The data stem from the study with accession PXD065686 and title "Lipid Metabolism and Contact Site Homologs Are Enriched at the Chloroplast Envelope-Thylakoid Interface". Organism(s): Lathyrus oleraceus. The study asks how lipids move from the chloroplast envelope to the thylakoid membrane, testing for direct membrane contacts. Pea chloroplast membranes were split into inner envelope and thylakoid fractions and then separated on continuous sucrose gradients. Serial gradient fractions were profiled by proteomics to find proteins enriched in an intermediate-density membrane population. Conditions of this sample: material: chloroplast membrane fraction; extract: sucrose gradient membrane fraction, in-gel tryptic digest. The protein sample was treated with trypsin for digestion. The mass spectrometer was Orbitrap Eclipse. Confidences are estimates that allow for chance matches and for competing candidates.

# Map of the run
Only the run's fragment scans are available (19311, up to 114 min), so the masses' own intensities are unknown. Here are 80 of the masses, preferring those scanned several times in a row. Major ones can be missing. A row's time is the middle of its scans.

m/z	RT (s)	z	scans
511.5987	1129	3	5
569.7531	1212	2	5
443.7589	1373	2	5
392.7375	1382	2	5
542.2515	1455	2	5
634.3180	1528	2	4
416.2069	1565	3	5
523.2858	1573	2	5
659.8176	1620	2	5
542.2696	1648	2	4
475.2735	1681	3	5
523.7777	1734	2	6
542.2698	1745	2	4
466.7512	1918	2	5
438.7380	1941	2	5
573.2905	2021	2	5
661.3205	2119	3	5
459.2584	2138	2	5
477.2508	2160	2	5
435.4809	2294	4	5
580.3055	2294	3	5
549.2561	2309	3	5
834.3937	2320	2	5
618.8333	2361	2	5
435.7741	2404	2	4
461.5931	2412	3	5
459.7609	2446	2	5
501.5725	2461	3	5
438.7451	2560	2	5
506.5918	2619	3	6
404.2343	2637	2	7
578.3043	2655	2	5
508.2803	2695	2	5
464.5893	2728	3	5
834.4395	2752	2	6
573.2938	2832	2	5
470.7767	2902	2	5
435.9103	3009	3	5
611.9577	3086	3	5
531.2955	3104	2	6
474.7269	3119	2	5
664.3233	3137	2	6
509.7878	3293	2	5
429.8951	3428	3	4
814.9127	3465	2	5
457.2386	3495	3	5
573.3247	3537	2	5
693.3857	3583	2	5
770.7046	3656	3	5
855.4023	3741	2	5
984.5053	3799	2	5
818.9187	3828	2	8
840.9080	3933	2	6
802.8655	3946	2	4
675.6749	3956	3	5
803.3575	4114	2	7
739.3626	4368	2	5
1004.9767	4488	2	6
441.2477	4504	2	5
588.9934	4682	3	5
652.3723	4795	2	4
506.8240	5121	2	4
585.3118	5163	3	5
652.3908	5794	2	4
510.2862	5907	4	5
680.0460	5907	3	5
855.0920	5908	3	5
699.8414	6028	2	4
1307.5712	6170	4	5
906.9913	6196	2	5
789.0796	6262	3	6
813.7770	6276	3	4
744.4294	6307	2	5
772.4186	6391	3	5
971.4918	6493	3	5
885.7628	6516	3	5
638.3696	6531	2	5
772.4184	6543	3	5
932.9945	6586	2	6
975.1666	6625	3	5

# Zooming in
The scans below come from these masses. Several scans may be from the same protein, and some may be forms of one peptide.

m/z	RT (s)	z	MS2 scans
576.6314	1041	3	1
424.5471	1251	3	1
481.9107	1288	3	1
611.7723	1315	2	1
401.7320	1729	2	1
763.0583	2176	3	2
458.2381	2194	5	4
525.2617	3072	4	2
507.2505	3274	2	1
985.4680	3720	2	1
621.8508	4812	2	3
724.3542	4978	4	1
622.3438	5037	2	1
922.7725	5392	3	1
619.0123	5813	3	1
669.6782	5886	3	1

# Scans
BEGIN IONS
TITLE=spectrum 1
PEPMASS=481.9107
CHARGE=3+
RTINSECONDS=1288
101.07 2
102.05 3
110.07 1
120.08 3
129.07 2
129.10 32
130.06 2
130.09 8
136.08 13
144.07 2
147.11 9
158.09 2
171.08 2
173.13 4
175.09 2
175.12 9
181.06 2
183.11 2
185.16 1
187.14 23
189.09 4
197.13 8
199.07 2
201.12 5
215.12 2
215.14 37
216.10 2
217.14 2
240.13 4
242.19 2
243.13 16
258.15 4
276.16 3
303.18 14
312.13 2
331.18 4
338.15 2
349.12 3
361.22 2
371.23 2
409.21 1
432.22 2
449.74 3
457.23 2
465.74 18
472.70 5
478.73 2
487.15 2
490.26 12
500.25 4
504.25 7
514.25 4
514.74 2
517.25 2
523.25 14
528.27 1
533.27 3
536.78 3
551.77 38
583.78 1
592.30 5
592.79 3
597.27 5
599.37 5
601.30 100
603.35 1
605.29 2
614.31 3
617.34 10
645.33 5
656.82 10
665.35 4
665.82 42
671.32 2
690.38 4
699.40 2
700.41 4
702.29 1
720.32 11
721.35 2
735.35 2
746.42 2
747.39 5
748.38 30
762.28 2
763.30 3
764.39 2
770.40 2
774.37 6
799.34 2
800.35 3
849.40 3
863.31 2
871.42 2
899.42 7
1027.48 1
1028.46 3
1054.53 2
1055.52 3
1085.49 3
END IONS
Possible identities:
  LEVGDREGGVEQR, 99%
Ion assignments:
101.07,Imm-Q
102.05,Imm-E
158.09,y1-NH3
175.12,y1
215.14,a2
243.13,b2
303.18,y2
432.22,y3
465.74,y8++
514.25,b5
514.74,y9-NH3++
523.25,y9++
551.77,y10++
592.30,y11-H2O++
592.79,y11-NH3++
601.30,y11++
645.33,y6
656.82,y12-H2O++
665.82,y12++
774.37,y7
1085.49,y10-NH3

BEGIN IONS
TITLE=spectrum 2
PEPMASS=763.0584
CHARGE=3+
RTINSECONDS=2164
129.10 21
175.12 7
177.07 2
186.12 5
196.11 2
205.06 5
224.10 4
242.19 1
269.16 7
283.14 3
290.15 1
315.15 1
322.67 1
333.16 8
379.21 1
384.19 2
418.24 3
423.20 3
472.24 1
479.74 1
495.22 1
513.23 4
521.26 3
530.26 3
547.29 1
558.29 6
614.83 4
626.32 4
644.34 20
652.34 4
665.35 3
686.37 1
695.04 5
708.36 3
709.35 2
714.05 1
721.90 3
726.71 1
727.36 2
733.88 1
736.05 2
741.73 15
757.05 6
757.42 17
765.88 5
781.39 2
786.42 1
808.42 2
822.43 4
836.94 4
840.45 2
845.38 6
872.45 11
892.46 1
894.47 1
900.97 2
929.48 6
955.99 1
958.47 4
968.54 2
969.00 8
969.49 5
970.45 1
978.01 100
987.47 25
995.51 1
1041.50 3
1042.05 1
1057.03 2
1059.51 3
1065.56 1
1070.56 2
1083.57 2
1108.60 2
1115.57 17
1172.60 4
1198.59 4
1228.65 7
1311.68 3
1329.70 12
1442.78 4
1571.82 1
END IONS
Possible identities:
  M(+15.99)GKPGQTEITLKDDLPEKDR, 99%
Ion assignments:
175.12,y1
177.07,a2
186.12,internal-GK
205.06,b2
242.19,internal-LK
269.16,b3-CH4SO
283.14,internal-PGQ
290.15,y2
315.15,b3-H2O
322.67,y5++
333.16,b3
379.21,y6++
384.19,internal-PGQT
418.24,y3
423.20,b8++
472.24,internal-QTEI
479.74,b9++
513.23,internal-PGQTE
521.26,b10-H2O++
530.26,b10++
547.29,y4
558.29,y9++
614.83,y10++
626.32,internal-PGQTEI
644.34,y5
652.34,y17+++
665.35,y11++
695.04,y18+++
708.36,b13++
714.05,y19+++
721.90,y12++
741.73,precursor-CH4SO+++
757.05,precursor-H2O+++
757.42,y6
765.88,b14++
781.39,b8-CH4SO
786.42,y13++
822.43,b15++
836.94,y14++
845.38,b8
872.45,y7
892.46,y15-NH3++
894.47,b9-CH4SO
900.97,y15++
929.48,y16++
958.47,b9
969.00,y17-H2O++
969.49,y17-NH3++
970.45,y8-NH3
978.01,y17++
987.47,y8
995.51,b10-CH4SO
1041.50,b10-H2O
1042.05,y18++
1057.03,b19++
1059.51,b10
1070.56,y19++
1108.60,b11-CH4SO
1115.57,y9
1172.60,b11
1228.65,y10
1311.68,y11-H2O
1329.70,y11
1442.78,y12
1571.82,y13

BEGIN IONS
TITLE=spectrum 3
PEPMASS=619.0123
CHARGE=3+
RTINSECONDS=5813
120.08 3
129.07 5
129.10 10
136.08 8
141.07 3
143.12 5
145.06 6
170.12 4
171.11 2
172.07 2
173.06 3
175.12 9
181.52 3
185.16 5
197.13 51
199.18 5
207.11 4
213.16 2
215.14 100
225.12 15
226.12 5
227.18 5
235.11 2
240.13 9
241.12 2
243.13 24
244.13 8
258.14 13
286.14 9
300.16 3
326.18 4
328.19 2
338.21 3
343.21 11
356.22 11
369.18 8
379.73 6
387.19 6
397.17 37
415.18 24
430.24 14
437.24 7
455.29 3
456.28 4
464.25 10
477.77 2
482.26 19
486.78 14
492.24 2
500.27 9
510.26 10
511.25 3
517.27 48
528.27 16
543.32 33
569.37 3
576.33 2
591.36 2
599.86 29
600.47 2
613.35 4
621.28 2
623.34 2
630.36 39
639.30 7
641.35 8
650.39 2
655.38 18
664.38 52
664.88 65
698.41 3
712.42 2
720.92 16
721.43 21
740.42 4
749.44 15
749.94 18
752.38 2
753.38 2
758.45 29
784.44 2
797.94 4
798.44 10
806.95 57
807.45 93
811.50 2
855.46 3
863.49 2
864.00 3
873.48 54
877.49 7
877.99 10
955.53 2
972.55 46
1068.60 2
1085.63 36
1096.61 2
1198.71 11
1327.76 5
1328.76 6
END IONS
Possible identities:
  ELN(+0.98)GIEILVDKLSSPAR, 98%
Ion assignments:
143.12,internal-GI-CO
145.06,internal-N(+0.98)G-CO
171.11,internal-GI
173.06,internal-N(+0.98)G
175.12,y1
185.16,internal-LV-CO
199.18,internal-IL-CO
207.11,y4-NH3++
213.16,internal-LV
215.14,a2
225.12,b2-H2O
227.18,internal-IL
243.13,b2
244.13,internal-DK
286.14,internal-LN(+0.98)G
300.16,internal-GIE
326.18,y3-NH3
328.19,internal-LVD
338.21,internal-IEI-H2O
343.21,y3
356.22,internal-IEI
379.73,y7++
387.19,a4
397.17,b4-H2O
415.18,b4
430.24,y4
437.24,y8++
455.29,internal-EILV
456.28,internal-LVDK
477.77,y9-H2O++
486.78,y9++
500.27,a5
510.26,b5-H2O
517.27,y5
528.27,b5
543.32,y10++
599.86,y11++
630.36,y6
639.30,b6-H2O
655.38,y12-H2O++
664.38,y12++
664.88,y12++ iso1
712.42,y13-NH3++
720.92,y13++
721.43,y13++ iso1
749.44,y14++
749.94,y14++ iso1
752.38,b7-H2O
758.45,y7
797.94,y15-H2O++
798.44,y15-NH3++
806.95,y15++
807.45,y15++ iso1
863.49,y16++
864.00,y16++ iso1
873.48,y8
972.55,y9
1068.60,y10-NH3
1085.63,y10
1198.71,y11
1327.76,y12
1328.76,y12 iso1

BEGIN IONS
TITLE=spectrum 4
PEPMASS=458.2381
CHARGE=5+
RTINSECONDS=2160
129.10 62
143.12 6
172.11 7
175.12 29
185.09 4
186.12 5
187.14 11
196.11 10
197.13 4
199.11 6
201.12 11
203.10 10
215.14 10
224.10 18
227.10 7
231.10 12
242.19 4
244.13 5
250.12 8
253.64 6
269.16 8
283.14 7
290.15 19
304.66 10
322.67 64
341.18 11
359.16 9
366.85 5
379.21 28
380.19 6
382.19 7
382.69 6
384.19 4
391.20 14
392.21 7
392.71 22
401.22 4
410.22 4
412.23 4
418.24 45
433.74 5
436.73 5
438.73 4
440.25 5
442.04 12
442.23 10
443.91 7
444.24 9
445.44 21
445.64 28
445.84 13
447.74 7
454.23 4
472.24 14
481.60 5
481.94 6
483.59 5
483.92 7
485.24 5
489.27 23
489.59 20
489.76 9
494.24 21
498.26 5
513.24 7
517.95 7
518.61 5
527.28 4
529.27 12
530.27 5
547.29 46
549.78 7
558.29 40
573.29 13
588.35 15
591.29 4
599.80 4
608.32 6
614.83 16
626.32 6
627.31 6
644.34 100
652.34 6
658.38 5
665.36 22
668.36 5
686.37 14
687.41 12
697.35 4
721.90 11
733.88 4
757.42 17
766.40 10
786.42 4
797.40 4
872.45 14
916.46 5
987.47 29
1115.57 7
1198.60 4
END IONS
The same neutral mass as scan 2, in a different charge state and at about the same time. Shared peaks include scan 2's y8, y9, y9++, y10++, y11++, y12++, y13++ and y17+++.
Possible identities:
  M(+15.99)GKPGQTEITLKDDLPEKDR, 99%
Ion assignments:
175.12,y1
186.12,internal-GK
187.14,internal-IT-CO
197.13,internal-IT-H2O
199.11,internal-PE-CO
203.10,internal-TE-CO
215.14,internal-IT
227.10,internal-PE
231.10,internal-TE
242.19,internal-LK
244.13,internal-KD
269.16,b3-CH4SO
283.14,internal-PGQ
290.15,y2
322.67,y5++
359.16,internal-QTE
379.21,y6++
384.19,internal-PGQT
401.22,y3-NH3
410.22,y10+++
418.24,y3
436.73,y7++
443.91,y11+++
444.24,y11+++ iso1
445.44,precursor-CH4SO^5
445.64,precursor-CH4SO^5 iso1
445.84,precursor-CH4SO^5 iso2
472.24,internal-QTEI
481.60,y12+++
481.94,y12+++ iso1
494.24,y8++
529.27,y4-H2O
530.27,b10++
547.29,y4
549.78,y9-NH3++
558.29,y9++
614.83,y10++
626.32,y5-H2O
627.31,y5-NH3
644.34,y5
652.34,y17+++
665.36,y11++
721.90,y12++
757.42,y6
786.42,y13++
872.45,y7
987.47,y8
1115.57,y9

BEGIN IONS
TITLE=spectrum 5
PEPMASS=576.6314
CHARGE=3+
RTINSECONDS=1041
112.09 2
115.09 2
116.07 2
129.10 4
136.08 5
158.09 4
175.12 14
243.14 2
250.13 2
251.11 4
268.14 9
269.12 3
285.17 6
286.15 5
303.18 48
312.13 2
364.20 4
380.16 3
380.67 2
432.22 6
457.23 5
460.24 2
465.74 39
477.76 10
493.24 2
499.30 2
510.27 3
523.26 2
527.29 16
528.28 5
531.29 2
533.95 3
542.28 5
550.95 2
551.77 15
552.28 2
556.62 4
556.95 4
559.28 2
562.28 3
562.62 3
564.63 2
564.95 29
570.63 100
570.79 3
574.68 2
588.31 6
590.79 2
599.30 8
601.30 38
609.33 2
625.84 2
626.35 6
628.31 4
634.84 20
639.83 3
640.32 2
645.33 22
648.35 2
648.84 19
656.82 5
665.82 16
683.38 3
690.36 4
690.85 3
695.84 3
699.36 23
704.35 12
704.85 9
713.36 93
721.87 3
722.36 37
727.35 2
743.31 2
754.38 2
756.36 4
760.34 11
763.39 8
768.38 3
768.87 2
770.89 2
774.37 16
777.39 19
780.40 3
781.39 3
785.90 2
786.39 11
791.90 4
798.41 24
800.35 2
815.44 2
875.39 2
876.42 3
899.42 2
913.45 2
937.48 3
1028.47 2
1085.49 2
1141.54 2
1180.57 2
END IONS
Compared with scan 1, this peptide measures about 284.16 Da heavier. Shared peaks include that scan's y3, y6, y7, y8++, y9++, y10++, y11++ and y12++. Moved by the same mass: scan 1's b2 to 527.29 (b4 here), b5 to 798.41 (b7 here).
Possible identities:
  QRLEVGDREGGVEQR, 99%
Ion assignments:
112.09,Imm-R-NH3
158.09,y1-NH3
175.12,y1
243.14,internal-LE
268.14,b2-NH3
285.17,b2
286.15,y2-NH3
303.18,y2
432.22,y3
457.23,y8-NH3++
465.74,y8++
477.76,b8++
499.30,a4
510.27,b4-NH3
523.26,y9++
527.29,b4
531.29,y4
533.95,y14+++
542.28,b9++
551.77,y10++
562.28,b10-NH3++
570.63,precursor-H2O+++
570.79,b10++
588.31,y5
590.79,b11-NH3++
599.30,b11++
601.30,y11++
609.33,b5-NH3
628.31,y6-NH3
639.83,b12-H2O++
640.32,b12-NH3++
645.33,y6
648.84,b12++
656.82,y12-H2O++
665.82,y12++
683.38,b6
704.35,b13-H2O++
704.85,b13-NH3++
713.36,b13++
722.36,y13++
756.36,y7-H2O
768.38,b14-H2O++
768.87,b14-NH3++
774.37,y7
777.39,b14++
780.40,b7-H2O
781.39,b7-NH3
791.90,y14-NH3++
798.41,b7
913.45,y8-NH3
937.48,b8-NH3
1028.47,y9-NH3
1085.49,y10-NH3
1180.57,b11-NH3

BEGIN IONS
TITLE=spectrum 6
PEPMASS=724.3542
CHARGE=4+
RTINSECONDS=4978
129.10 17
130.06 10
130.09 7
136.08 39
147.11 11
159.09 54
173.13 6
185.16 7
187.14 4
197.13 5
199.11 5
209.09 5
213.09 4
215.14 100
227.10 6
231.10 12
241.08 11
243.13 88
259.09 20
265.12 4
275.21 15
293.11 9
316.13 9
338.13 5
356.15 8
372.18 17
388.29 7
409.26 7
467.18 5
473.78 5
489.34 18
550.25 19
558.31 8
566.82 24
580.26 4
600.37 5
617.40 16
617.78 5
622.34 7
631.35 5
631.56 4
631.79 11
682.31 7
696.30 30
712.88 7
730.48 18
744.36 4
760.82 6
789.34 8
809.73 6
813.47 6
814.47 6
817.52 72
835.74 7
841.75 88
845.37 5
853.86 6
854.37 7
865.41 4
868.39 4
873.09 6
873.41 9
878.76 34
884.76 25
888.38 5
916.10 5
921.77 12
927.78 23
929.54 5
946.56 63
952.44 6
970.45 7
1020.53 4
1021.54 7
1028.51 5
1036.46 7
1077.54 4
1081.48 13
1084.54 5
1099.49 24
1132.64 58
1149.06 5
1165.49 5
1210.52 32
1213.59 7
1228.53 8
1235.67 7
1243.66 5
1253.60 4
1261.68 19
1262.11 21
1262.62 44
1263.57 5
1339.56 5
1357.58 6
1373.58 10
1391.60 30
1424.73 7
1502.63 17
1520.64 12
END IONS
Possible identities:
  IEEPEEIRESEEYEWESLQTLKK, 99%
Ion assignments:
129.10,y1-H2O
130.09,y1-NH3
136.08,Imm-Y
147.11,y1
159.09,Imm-W
199.11,internal-EP-CO
209.09,internal-EP-H2O
215.14,a2
227.10,internal-EP
231.10,internal-EE-CO
241.08,internal-EE-H2O
243.13,b2
259.09,internal-EE
265.12,internal-EY-CO
275.21,y2
293.11,internal-EY
316.13,internal-EW
338.13,internal-EEP-H2O
356.15,internal-EEP
372.18,b3
388.29,y3
409.26,y7++
473.78,y8++
489.34,y4
558.31,y9-NH3++
566.82,y9++
580.26,b5-H2O
600.37,y5-NH3
617.40,y5
622.34,y10-H2O++
631.35,y10++
631.56,y20++++
712.88,y11++
730.48,y6
817.52,y7
841.75,y20+++
884.76,y21+++
927.78,y22+++
929.54,y8-NH3
946.56,y8
1084.54,y17++
1132.64,y9
1149.06,y18++
1213.59,y19++
1243.66,y10-H2O
1253.60,y20-NH3++
1261.68,y10
1262.11,y20++
1262.62,y20++ iso1
1424.73,y11

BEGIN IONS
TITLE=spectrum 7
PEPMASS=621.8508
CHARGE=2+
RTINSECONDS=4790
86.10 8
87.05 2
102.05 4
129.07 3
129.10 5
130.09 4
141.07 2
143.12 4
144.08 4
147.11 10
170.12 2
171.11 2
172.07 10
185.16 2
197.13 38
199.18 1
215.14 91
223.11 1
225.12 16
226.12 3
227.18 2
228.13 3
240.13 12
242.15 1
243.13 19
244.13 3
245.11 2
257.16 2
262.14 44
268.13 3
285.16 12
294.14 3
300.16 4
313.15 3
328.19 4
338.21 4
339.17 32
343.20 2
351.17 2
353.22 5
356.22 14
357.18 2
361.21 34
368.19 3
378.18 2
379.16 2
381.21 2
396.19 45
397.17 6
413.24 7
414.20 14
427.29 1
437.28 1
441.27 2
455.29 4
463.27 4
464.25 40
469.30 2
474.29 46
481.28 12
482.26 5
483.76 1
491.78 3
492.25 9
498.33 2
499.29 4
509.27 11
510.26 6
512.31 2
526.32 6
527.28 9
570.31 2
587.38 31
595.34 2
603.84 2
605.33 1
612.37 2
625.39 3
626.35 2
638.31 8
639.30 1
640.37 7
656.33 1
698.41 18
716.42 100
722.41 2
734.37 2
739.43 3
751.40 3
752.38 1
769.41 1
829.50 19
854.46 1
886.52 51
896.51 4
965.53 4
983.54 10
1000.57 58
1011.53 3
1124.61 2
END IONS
Possible identities:
  ELNGIEILVDK, 99%
Ion assignments:
86.10,Imm-L/I
87.05,Imm-N
102.05,a1
129.10,y1-H2O
130.09,y1-NH3
143.12,internal-GI-CO
144.08,internal-NG-CO
147.11,y1
171.11,internal-GI
172.07,internal-NG
199.18,internal-IL-CO
215.14,a2
225.12,b2-H2O
227.18,internal-IL
228.13,internal-LN
243.13,b2
244.13,y2-H2O
245.11,y2-NH3
262.14,y2
285.16,internal-LNG
300.16,internal-GIE
328.19,internal-LVD
338.21,internal-IEI-H2O
339.17,b3-H2O
343.20,y3-H2O
356.22,internal-IEI
357.18,b3
361.21,y3
396.19,b4-H2O
397.17,b4-NH3
413.24,internal-GIEI
414.20,b4
441.27,internal-ILVD
455.29,internal-EILV
469.30,internal-IEIL
474.29,y4
491.78,y9-H2O++
499.29,a5
509.27,b5-H2O
510.26,b5-NH3
527.28,b5
587.38,y5
638.31,b6-H2O
639.30,b6-NH3
656.33,b6
698.41,y6-H2O
716.42,y6
751.40,b7-H2O
752.38,b7-NH3
769.41,b7
829.50,y7
886.52,y8
983.54,y9-NH3
1000.57,y9

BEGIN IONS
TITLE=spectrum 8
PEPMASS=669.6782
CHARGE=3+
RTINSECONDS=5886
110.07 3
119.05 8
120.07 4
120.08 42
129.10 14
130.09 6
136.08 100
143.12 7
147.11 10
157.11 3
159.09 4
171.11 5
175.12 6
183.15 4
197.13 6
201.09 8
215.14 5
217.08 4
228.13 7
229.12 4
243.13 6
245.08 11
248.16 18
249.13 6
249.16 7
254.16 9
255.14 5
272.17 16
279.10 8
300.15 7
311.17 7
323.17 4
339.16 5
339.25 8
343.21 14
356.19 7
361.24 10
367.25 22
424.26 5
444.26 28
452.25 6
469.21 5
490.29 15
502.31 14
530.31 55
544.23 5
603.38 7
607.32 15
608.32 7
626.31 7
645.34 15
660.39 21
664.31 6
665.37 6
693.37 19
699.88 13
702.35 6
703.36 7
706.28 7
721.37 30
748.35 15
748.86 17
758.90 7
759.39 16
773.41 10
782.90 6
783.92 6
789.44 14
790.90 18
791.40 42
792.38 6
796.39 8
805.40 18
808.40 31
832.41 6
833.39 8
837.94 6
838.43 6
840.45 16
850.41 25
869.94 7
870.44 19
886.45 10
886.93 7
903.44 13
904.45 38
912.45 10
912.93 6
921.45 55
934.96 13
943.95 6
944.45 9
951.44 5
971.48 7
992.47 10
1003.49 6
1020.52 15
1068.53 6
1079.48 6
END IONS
Possible identities:
  LNGALLEEFVAENYTAPR, 99%
Ion assignments:
120.08,Imm-F
136.08,Imm-Y
157.11,y1-H2O
175.12,y1
228.13,b2
255.14,y2-NH3
272.17,y2
300.15,internal-VAE
339.16,b4-NH3
343.21,y3
356.19,b4
444.26,y4
452.25,b5-NH3
607.32,y5
721.37,y6
833.39,y7-NH3
840.45,b8
850.41,y7
903.44,y8-H2O
921.45,y8
1003.49,y9-NH3
1020.52,y9
Probable co-eluting peptide: RPIYYDEGTRPM(+15.99)LYDEGLEITK (4+, m/z 669.58): y1 147.11, y2 248.16, b2 254.16, y3 361.24, b3 367.25, y4 490.29, b4 530.31, y5 603.38, y6 660.39, b5 693.37, y7 789.44, b6 808.40

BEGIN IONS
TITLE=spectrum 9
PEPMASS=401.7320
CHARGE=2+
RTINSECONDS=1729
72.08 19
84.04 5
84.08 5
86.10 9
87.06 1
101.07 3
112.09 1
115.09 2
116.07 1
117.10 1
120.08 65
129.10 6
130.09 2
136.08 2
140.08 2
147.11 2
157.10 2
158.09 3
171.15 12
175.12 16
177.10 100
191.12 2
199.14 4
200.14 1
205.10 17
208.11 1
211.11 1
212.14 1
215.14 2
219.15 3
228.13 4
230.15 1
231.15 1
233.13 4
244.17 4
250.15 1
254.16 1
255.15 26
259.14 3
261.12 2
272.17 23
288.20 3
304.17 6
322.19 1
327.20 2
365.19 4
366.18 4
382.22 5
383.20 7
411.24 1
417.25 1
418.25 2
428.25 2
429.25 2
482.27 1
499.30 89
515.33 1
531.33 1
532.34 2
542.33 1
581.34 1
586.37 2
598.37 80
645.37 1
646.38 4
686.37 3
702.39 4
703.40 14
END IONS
Possible identities:
  GFVVQPR, 85%
Ion assignments:
72.08,Imm-V
84.04,Imm-Q-NH3
101.07,Imm-Q
112.09,Imm-R-NH3
120.08,Imm-F
158.09,y1-NH3
171.15,internal-VV-CO
175.12,y1
177.10,a2
199.14,internal-VV
200.14,internal-VQ-CO
205.10,b2
228.13,internal-VQ
250.15,y4++
254.16,y2-H2O
255.15,y2-NH3
272.17,y2
304.17,b3
327.20,internal-VVQ
382.22,y3-H2O
383.20,y3-NH3
482.27,y4-NH3
499.30,y4
581.34,y5-NH3
598.37,y5

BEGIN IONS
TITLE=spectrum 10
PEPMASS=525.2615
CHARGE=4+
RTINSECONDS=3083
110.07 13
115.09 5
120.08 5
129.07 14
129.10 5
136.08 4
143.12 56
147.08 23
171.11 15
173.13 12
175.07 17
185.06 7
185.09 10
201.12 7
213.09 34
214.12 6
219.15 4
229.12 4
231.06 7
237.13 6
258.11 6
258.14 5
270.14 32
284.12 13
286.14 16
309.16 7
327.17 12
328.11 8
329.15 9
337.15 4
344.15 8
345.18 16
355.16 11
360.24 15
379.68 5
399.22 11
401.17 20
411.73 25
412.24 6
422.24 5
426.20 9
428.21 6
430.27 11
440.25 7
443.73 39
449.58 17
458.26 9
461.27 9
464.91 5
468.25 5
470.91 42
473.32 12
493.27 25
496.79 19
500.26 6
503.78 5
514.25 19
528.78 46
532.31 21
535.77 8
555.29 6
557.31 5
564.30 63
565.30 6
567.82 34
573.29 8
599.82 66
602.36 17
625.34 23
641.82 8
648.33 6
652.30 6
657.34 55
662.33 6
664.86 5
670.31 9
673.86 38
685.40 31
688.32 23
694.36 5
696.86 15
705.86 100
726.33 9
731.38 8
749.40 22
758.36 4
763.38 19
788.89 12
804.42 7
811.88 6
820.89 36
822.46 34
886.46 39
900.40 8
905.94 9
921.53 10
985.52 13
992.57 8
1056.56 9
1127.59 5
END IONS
Possible identities:
  SSLGLDDPDAAAVHM(+15.99)EIGRK, 99%
Ion assignments:
110.07,Imm-H
129.10,y1-H2O
143.12,internal-LG-CO
147.08,a2
171.11,internal-LG
173.13,internal-SL-CO
175.07,b2
185.09,internal-DP-CO
201.12,internal-SL
213.09,internal-DP
214.12,internal-AAA
229.12,internal-LD
231.06,internal-DD
237.13,internal-VH
258.11,internal-DAA
258.14,internal-SLG
270.14,b3-H2O
284.12,internal-PDA
286.14,internal-GLD
327.17,b4-H2O
328.11,internal-DDP
329.15,internal-DAAA
344.15,internal-LDD
345.18,b4
355.16,internal-PDAA
360.24,y3
399.22,internal-LGLD
401.17,internal-GLDD
411.73,y7-CH4SO++
426.20,internal-PDAAA
430.27,a5
440.25,b5-H2O
443.73,y7++
458.26,b5
461.27,y8-CH4SO++
470.91,y13+++
473.32,y4
493.27,y8++
496.79,y9-CH4SO++
528.78,y9++
532.31,y10-CH4SO++
564.30,y10++
567.82,y11-CH4SO++
573.29,b6
599.82,y11++
602.36,y5
625.34,y12-CH4SO++
648.33,y12-H2O++
657.34,y12++
670.31,b7-H2O
673.86,y13-CH4SO++
685.40,y6-CH4SO
688.32,b7
696.86,y13-H2O++
705.86,y13++
731.38,y14-CH4SO++
749.40,y6
763.38,y14++
788.89,y15-CH4SO++
811.88,y15-H2O++
820.89,y15++
822.46,y7-CH4SO
886.46,y7
900.40,b9
905.94,y17++
921.53,y8-CH4SO
985.52,y8
992.57,y9-CH4SO
1056.56,y9
1127.59,y10

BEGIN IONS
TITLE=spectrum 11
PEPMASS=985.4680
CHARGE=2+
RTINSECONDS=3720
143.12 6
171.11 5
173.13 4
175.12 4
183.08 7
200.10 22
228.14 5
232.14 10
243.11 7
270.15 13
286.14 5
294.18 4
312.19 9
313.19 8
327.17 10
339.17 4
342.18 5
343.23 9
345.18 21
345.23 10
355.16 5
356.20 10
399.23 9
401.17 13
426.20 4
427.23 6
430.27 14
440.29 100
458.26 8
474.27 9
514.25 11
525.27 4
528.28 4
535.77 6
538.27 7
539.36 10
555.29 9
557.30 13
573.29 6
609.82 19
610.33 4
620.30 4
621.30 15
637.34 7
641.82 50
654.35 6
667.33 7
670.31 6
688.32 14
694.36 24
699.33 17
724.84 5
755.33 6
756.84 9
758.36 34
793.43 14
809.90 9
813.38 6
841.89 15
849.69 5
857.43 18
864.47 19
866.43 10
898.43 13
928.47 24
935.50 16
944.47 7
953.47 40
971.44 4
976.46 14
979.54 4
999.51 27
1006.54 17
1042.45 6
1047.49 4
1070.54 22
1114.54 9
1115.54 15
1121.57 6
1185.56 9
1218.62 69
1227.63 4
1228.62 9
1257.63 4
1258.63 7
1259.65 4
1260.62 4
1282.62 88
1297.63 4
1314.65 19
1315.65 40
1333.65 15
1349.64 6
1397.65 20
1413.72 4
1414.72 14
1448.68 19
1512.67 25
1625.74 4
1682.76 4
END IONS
Compared with scan 10, this peptide measures about 128.10 Da lighter. Recurring here: that scan's b4, b5, b6 and b7. Shifted by that mass: that scan's y3 to 232.14 (y2 here), y4 to 345.23 (y3 here), y5 to 474.27 (y4 here), y6 to 621.30 (y5 here), y7 to 758.36 (y6 here).
Possible identities:
  SSLGLDDPDAAAVHM(+15.99)EIGR, 99%
Ion assignments:
143.12,internal-LG-CO
171.11,internal-LG
175.12,y1
232.14,y2
270.15,b3-H2O
286.14,internal-GLD
327.17,b4-H2O
345.18,b4
345.23,y3
355.16,internal-PDAA
399.23,internal-LGLD
401.17,internal-GLDD
426.20,internal-PDAAA
430.27,a5
458.26,b5
474.27,y4
525.27,internal-PDAAAV
535.77,y10++
557.30,y5-CH4SO
573.29,b6
609.82,y12-CH4SO++
621.30,y5
641.82,y12++
667.33,y13-CH4SO++
670.31,b7-H2O
688.32,b7
694.36,y6-CH4SO
699.33,y13++
724.84,y14-CH4SO++
756.84,y14++
758.36,y6
793.43,y7-CH4SO
809.90,y16-CH4SO++
813.38,y15++
841.89,y16++
857.43,y7
864.47,y8-CH4SO
866.43,y17-CH4SO++
898.43,y17++
928.47,y8
935.50,y9-CH4SO
953.47,precursor-CH4SO++
971.44,b10
976.46,precursor-H2O++
999.51,y9
1006.54,y10-CH4SO
1070.54,y10
1121.57,y11-CH4SO
1185.56,y11
1218.62,y12-CH4SO
1282.62,y12
1333.65,y13-CH4SO
1349.64,b14
1397.65,y13
1448.68,y14-CH4SO
1512.67,y14
Probable co-eluting peptide: AQLNQVSLDGSSNDVPPVK (2+, m/z 984.50): b2 200.10, b3 313.19, y3 343.23, b4 427.23, y4 440.29, y5 539.36, b5 555.29, b6 654.35, y11 1114.54, y13 1314.65, y14 1413.72

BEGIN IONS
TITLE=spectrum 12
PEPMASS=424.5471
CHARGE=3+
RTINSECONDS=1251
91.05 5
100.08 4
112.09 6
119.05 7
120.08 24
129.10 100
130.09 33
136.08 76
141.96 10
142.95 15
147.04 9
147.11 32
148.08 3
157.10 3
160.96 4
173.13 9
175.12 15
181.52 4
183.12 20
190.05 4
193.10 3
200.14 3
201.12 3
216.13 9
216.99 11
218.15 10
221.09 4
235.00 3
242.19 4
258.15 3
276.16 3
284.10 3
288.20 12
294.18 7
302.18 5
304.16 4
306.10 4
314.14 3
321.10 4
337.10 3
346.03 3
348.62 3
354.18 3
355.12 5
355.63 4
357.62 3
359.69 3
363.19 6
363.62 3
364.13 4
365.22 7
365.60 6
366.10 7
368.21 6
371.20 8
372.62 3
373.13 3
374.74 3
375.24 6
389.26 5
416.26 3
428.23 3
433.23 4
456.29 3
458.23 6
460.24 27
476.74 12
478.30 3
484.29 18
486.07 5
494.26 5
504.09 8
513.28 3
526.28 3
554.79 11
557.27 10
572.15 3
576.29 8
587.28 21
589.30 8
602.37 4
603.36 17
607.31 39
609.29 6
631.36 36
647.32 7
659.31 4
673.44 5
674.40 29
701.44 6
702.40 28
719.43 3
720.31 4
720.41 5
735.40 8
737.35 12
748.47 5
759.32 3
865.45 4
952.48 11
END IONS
Possible identities:
  YGVSKQDEAFK, 99%
Ion assignments:
120.08,Imm-F
129.10,y1-H2O
130.09,y1-NH3
136.08,Imm-Y
147.11,y1
193.10,a2
221.09,b2
294.18,y2
365.22,y3
433.23,y7++
476.74,y8++
494.26,y4
526.28,y9++
554.79,y10++
609.29,y5
737.35,y6
865.45,y7
952.48,y8

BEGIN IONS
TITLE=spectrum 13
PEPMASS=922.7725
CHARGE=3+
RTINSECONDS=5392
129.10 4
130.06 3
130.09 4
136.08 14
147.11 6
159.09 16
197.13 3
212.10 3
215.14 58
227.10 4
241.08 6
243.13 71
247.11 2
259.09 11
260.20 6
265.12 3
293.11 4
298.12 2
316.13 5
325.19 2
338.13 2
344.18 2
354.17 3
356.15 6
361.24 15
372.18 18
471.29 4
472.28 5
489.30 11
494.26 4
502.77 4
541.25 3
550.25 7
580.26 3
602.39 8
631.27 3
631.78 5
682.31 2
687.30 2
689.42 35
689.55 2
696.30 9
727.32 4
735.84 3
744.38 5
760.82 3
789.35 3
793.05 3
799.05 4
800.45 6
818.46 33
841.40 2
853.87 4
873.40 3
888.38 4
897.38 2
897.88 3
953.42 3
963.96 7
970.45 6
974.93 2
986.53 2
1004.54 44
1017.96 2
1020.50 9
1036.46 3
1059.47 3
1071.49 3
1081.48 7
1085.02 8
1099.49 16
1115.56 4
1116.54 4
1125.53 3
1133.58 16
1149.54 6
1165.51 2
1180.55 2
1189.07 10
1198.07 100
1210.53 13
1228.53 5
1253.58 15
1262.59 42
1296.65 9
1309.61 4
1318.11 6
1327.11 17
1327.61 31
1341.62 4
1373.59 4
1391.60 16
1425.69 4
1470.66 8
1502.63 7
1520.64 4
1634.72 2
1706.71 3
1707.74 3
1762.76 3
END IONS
Against scan 6, the neutral mass is about 128.09 Da lighter. The peaks in common include scan 6's b2, b3 and y1. Moved by the same mass: that scan's y3 to 260.20 (y2 here), y4 to 361.24 (y3 here), y5 to 489.30 (y4 here), y6 to 602.39 (y5 here), y7 to 689.42 (y6 here).
Possible identities:
  IEEPEEIRESEEYEWESLQTLK, 99%
Ion assignments:
129.10,y1-H2O
130.09,y1-NH3
136.08,Imm-Y
147.11,y1
159.09,Imm-W
215.14,a2
227.10,internal-EP
241.08,internal-EE-H2O
243.13,b2
259.09,internal-EE
260.20,y2
265.12,internal-EY-CO
293.11,internal-EY
298.12,internal-EW-H2O
316.13,internal-EW
338.13,internal-EEP-H2O
344.18,a3
354.17,b3-H2O
356.15,internal-EEP
361.24,y3
372.18,b3
471.29,y4-H2O
472.28,y4-NH3
489.30,y4
494.26,y8-NH3++
502.77,y8++
580.26,b5-H2O
602.39,y5
689.42,y6
735.84,b12++
799.05,y19+++
800.45,y7-H2O
818.46,y7
963.96,y15++
974.93,b15++
986.53,y8-H2O
1004.54,y8
1020.50,y16++
1085.02,y17++
1125.53,b9
1133.58,y9
1149.54,y18++
1189.07,y19-H2O++
1198.07,y19++
1253.58,y20-H2O++
1262.59,y20++
1296.65,y10
1318.11,y21-H2O++
1327.11,y21++
1327.61,y21++ iso1
1341.62,b11
1425.69,y11
1470.66,b12
1762.76,b14

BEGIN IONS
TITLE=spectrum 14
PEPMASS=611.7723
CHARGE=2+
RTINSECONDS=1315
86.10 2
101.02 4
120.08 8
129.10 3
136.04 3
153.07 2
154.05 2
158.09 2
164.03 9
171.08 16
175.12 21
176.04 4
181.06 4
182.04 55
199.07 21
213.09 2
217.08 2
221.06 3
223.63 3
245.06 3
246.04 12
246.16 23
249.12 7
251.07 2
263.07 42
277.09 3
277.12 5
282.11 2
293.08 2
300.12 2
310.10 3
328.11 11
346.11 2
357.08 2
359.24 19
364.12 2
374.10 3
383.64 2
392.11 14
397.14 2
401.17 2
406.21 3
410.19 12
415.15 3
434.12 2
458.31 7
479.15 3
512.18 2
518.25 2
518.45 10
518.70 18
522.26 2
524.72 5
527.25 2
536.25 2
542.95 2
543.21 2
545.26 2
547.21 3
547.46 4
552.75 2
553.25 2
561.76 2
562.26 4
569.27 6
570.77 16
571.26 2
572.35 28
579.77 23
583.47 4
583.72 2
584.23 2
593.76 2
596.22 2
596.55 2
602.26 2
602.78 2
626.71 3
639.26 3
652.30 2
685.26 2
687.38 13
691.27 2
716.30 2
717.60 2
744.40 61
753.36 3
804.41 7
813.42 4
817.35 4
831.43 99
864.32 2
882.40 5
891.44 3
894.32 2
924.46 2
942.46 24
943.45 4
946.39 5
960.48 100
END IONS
Possible identities:
  DM(+15.99)ESGDNVIAR, 99%
Ion assignments:
86.10,Imm-L/I
158.09,y1-NH3
175.12,y1
199.07,b2-CH4SO
217.08,internal-ES
245.06,b2-H2O
246.16,y2
263.07,b2
277.09,internal-M(+15.99)E
328.11,b3-CH4SO
359.24,y3
364.12,a3
374.10,b3-H2O
392.11,b3
415.15,b4-CH4SO
458.31,y4
479.15,b4
545.26,y10-H2O++
572.35,y5
579.77,precursor-CH4SO++
687.38,y6
744.40,y7
813.42,y8-H2O
831.43,y8
942.46,y9-H2O
943.45,y9-NH3
960.48,y9

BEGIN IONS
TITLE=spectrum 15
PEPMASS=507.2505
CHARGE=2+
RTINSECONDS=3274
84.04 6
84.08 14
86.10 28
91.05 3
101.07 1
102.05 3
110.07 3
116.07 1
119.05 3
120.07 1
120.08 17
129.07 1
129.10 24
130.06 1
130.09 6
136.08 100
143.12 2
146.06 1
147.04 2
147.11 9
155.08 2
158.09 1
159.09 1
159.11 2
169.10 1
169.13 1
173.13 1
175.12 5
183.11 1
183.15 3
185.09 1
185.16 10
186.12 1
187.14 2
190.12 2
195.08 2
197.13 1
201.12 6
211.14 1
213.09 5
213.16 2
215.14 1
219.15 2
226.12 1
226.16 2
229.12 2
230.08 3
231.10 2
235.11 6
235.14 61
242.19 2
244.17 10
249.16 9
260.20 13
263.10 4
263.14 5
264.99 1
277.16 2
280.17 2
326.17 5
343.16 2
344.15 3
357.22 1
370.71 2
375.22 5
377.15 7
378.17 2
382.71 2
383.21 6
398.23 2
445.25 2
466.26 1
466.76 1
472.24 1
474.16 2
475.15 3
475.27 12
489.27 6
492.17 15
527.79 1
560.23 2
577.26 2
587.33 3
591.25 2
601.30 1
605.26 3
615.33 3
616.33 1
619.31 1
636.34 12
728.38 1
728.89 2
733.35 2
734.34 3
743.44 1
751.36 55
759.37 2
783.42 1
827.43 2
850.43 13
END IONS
Possible identities:
  YVDFNDLK, 99%
Ion assignments:
84.08,Imm-K-NH3
86.10,Imm-L/I
120.08,Imm-F
129.10,y1-H2O
130.09,y1-NH3
136.08,Imm-Y
147.11,y1
201.12,internal-DL-CO
229.12,internal-DL
230.08,internal-ND
235.11,internal-DF-CO
235.14,a2
242.19,y2-H2O
260.20,y2
263.10,internal-DF
263.14,b2
343.16,internal-NDL
357.22,y3-H2O
375.22,y3
377.15,internal-DFN
378.17,b3
472.24,y4-NH3
489.27,y4
492.17,internal-DFND
619.31,y5-NH3
636.34,y5
733.35,y6-H2O
734.34,y6-NH3
751.36,y6
850.43,y7

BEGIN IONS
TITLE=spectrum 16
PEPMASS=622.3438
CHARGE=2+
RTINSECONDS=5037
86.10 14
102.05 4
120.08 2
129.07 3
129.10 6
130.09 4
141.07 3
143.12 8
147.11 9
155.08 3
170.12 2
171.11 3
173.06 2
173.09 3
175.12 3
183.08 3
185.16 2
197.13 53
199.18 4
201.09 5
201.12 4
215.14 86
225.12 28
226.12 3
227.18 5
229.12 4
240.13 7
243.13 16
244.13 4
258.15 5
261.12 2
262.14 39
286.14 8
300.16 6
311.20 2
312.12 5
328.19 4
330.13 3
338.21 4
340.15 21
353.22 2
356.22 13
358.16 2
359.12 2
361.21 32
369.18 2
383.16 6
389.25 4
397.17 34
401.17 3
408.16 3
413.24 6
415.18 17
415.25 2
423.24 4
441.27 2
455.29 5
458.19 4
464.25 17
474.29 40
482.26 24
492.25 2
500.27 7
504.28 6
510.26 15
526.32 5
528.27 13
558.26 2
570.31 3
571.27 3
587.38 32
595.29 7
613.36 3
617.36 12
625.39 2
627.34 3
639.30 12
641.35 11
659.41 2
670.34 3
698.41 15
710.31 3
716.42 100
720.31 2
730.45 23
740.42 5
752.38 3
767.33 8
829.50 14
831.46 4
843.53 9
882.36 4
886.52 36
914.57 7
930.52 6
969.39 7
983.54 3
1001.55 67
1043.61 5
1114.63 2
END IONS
Compared with scan 7, this peptide measures about 0.99 Da heavier. The peaks in common include scan 7's y1, y2, y3, y4, y5, y6, y7 and y8. Moved by the same mass: that scan's b3 to 358.16, b4 to 415.18, b5 to 528.27, y9 to 1001.55.
Possible identities:
  ELN(+0.98)GIEILVDK, 99%
Ion assignments:
86.10,Imm-L/I
102.05,a1
129.10,y1-H2O
130.09,y1-NH3
143.12,internal-GI-CO
147.11,y1
171.11,internal-GI
173.06,internal-N(+0.98)G
199.18,internal-IL-CO
201.12,internal-LN(+0.98)-CO
215.14,a2
225.12,b2-H2O
227.18,internal-IL
229.12,internal-LN(+0.98)
243.13,b2
244.13,y2-H2O
262.14,y2
286.14,internal-LN(+0.98)G
300.16,internal-GIE
328.19,internal-LVD
338.21,internal-IEI-H2O
340.15,b3-H2O
356.22,internal-IEI
358.16,b3
361.21,y3
397.17,b4-H2O
413.24,internal-GIEI
415.18,b4
415.25,y7++
441.27,internal-ILVD
455.29,internal-EILV
474.29,y4
500.27,a5
510.26,b5-H2O
528.27,b5
587.38,y5
639.30,b6-H2O
698.41,y6-H2O
716.42,y6
752.38,b7-H2O
829.50,y7
886.52,y8
983.54,y9-H2O
1001.55,y9
1114.63,y10

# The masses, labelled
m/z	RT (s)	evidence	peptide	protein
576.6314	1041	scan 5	QRLEVGDREGGVEQR	TIC110
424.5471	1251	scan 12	YGVSKQDEAFK	TIC110
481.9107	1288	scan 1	LEVGDREGGVEQR	TIC110
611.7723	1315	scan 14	DM(+15.99)ESGDNVIAR	Embryo defective 1703 (A0A9D4XNW4)
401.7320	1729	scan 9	GFVVQPR	Embryo defective 1703 (A0A9D4XNW4)
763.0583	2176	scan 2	M(+15.99)GKPGQTEITLKDDLPEKDR	a variant or close relative of TIC110
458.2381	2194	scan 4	M(+15.99)GKPGQTEITLKDDLPEKDR	a variant or close relative of TIC110
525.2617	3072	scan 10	SSLGLDDPDAAAVHM(+15.99)EIGRK	TIC110
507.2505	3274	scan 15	YVDFNDLK	Embryo defective 1703 (A0A9D4XNW4)
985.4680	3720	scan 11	SSLGLDDPDAAAVHM(+15.99)EIGR	TIC110
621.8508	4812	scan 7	ELNGIEILVDK	TIC110
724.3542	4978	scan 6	IEEPEEIRESEEYEWESLQTLKK	a variant or close relative of TIC110
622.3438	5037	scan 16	ELN(+0.98)GIEILVDK	TIC110
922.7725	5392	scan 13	IEEPEEIRESEEYEWESLQTLK	a variant or close relative of TIC110
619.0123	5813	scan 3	ELN(+0.98)GIEILVDKLSSPAR	TIC110
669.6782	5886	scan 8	LNGALLEEFVAENYTAPR	Complex III subunit II (A0A9D4VI25)

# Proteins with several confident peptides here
- Scans 1, 2, 3, 4, 5, 6, 7, 10, 11, 12, 13 and 16: 10 peptides of Protein TIC110, chloroplastic (TIC110, O24303) or of its close relatives.
- Scans 9, 14 and 15: 3 peptides of Embryo defective 1703 (KIW84_045466, A0A9D4XNW4). These scans cover residues 208-218, 245-251 and 551-558 of its 1341 residues.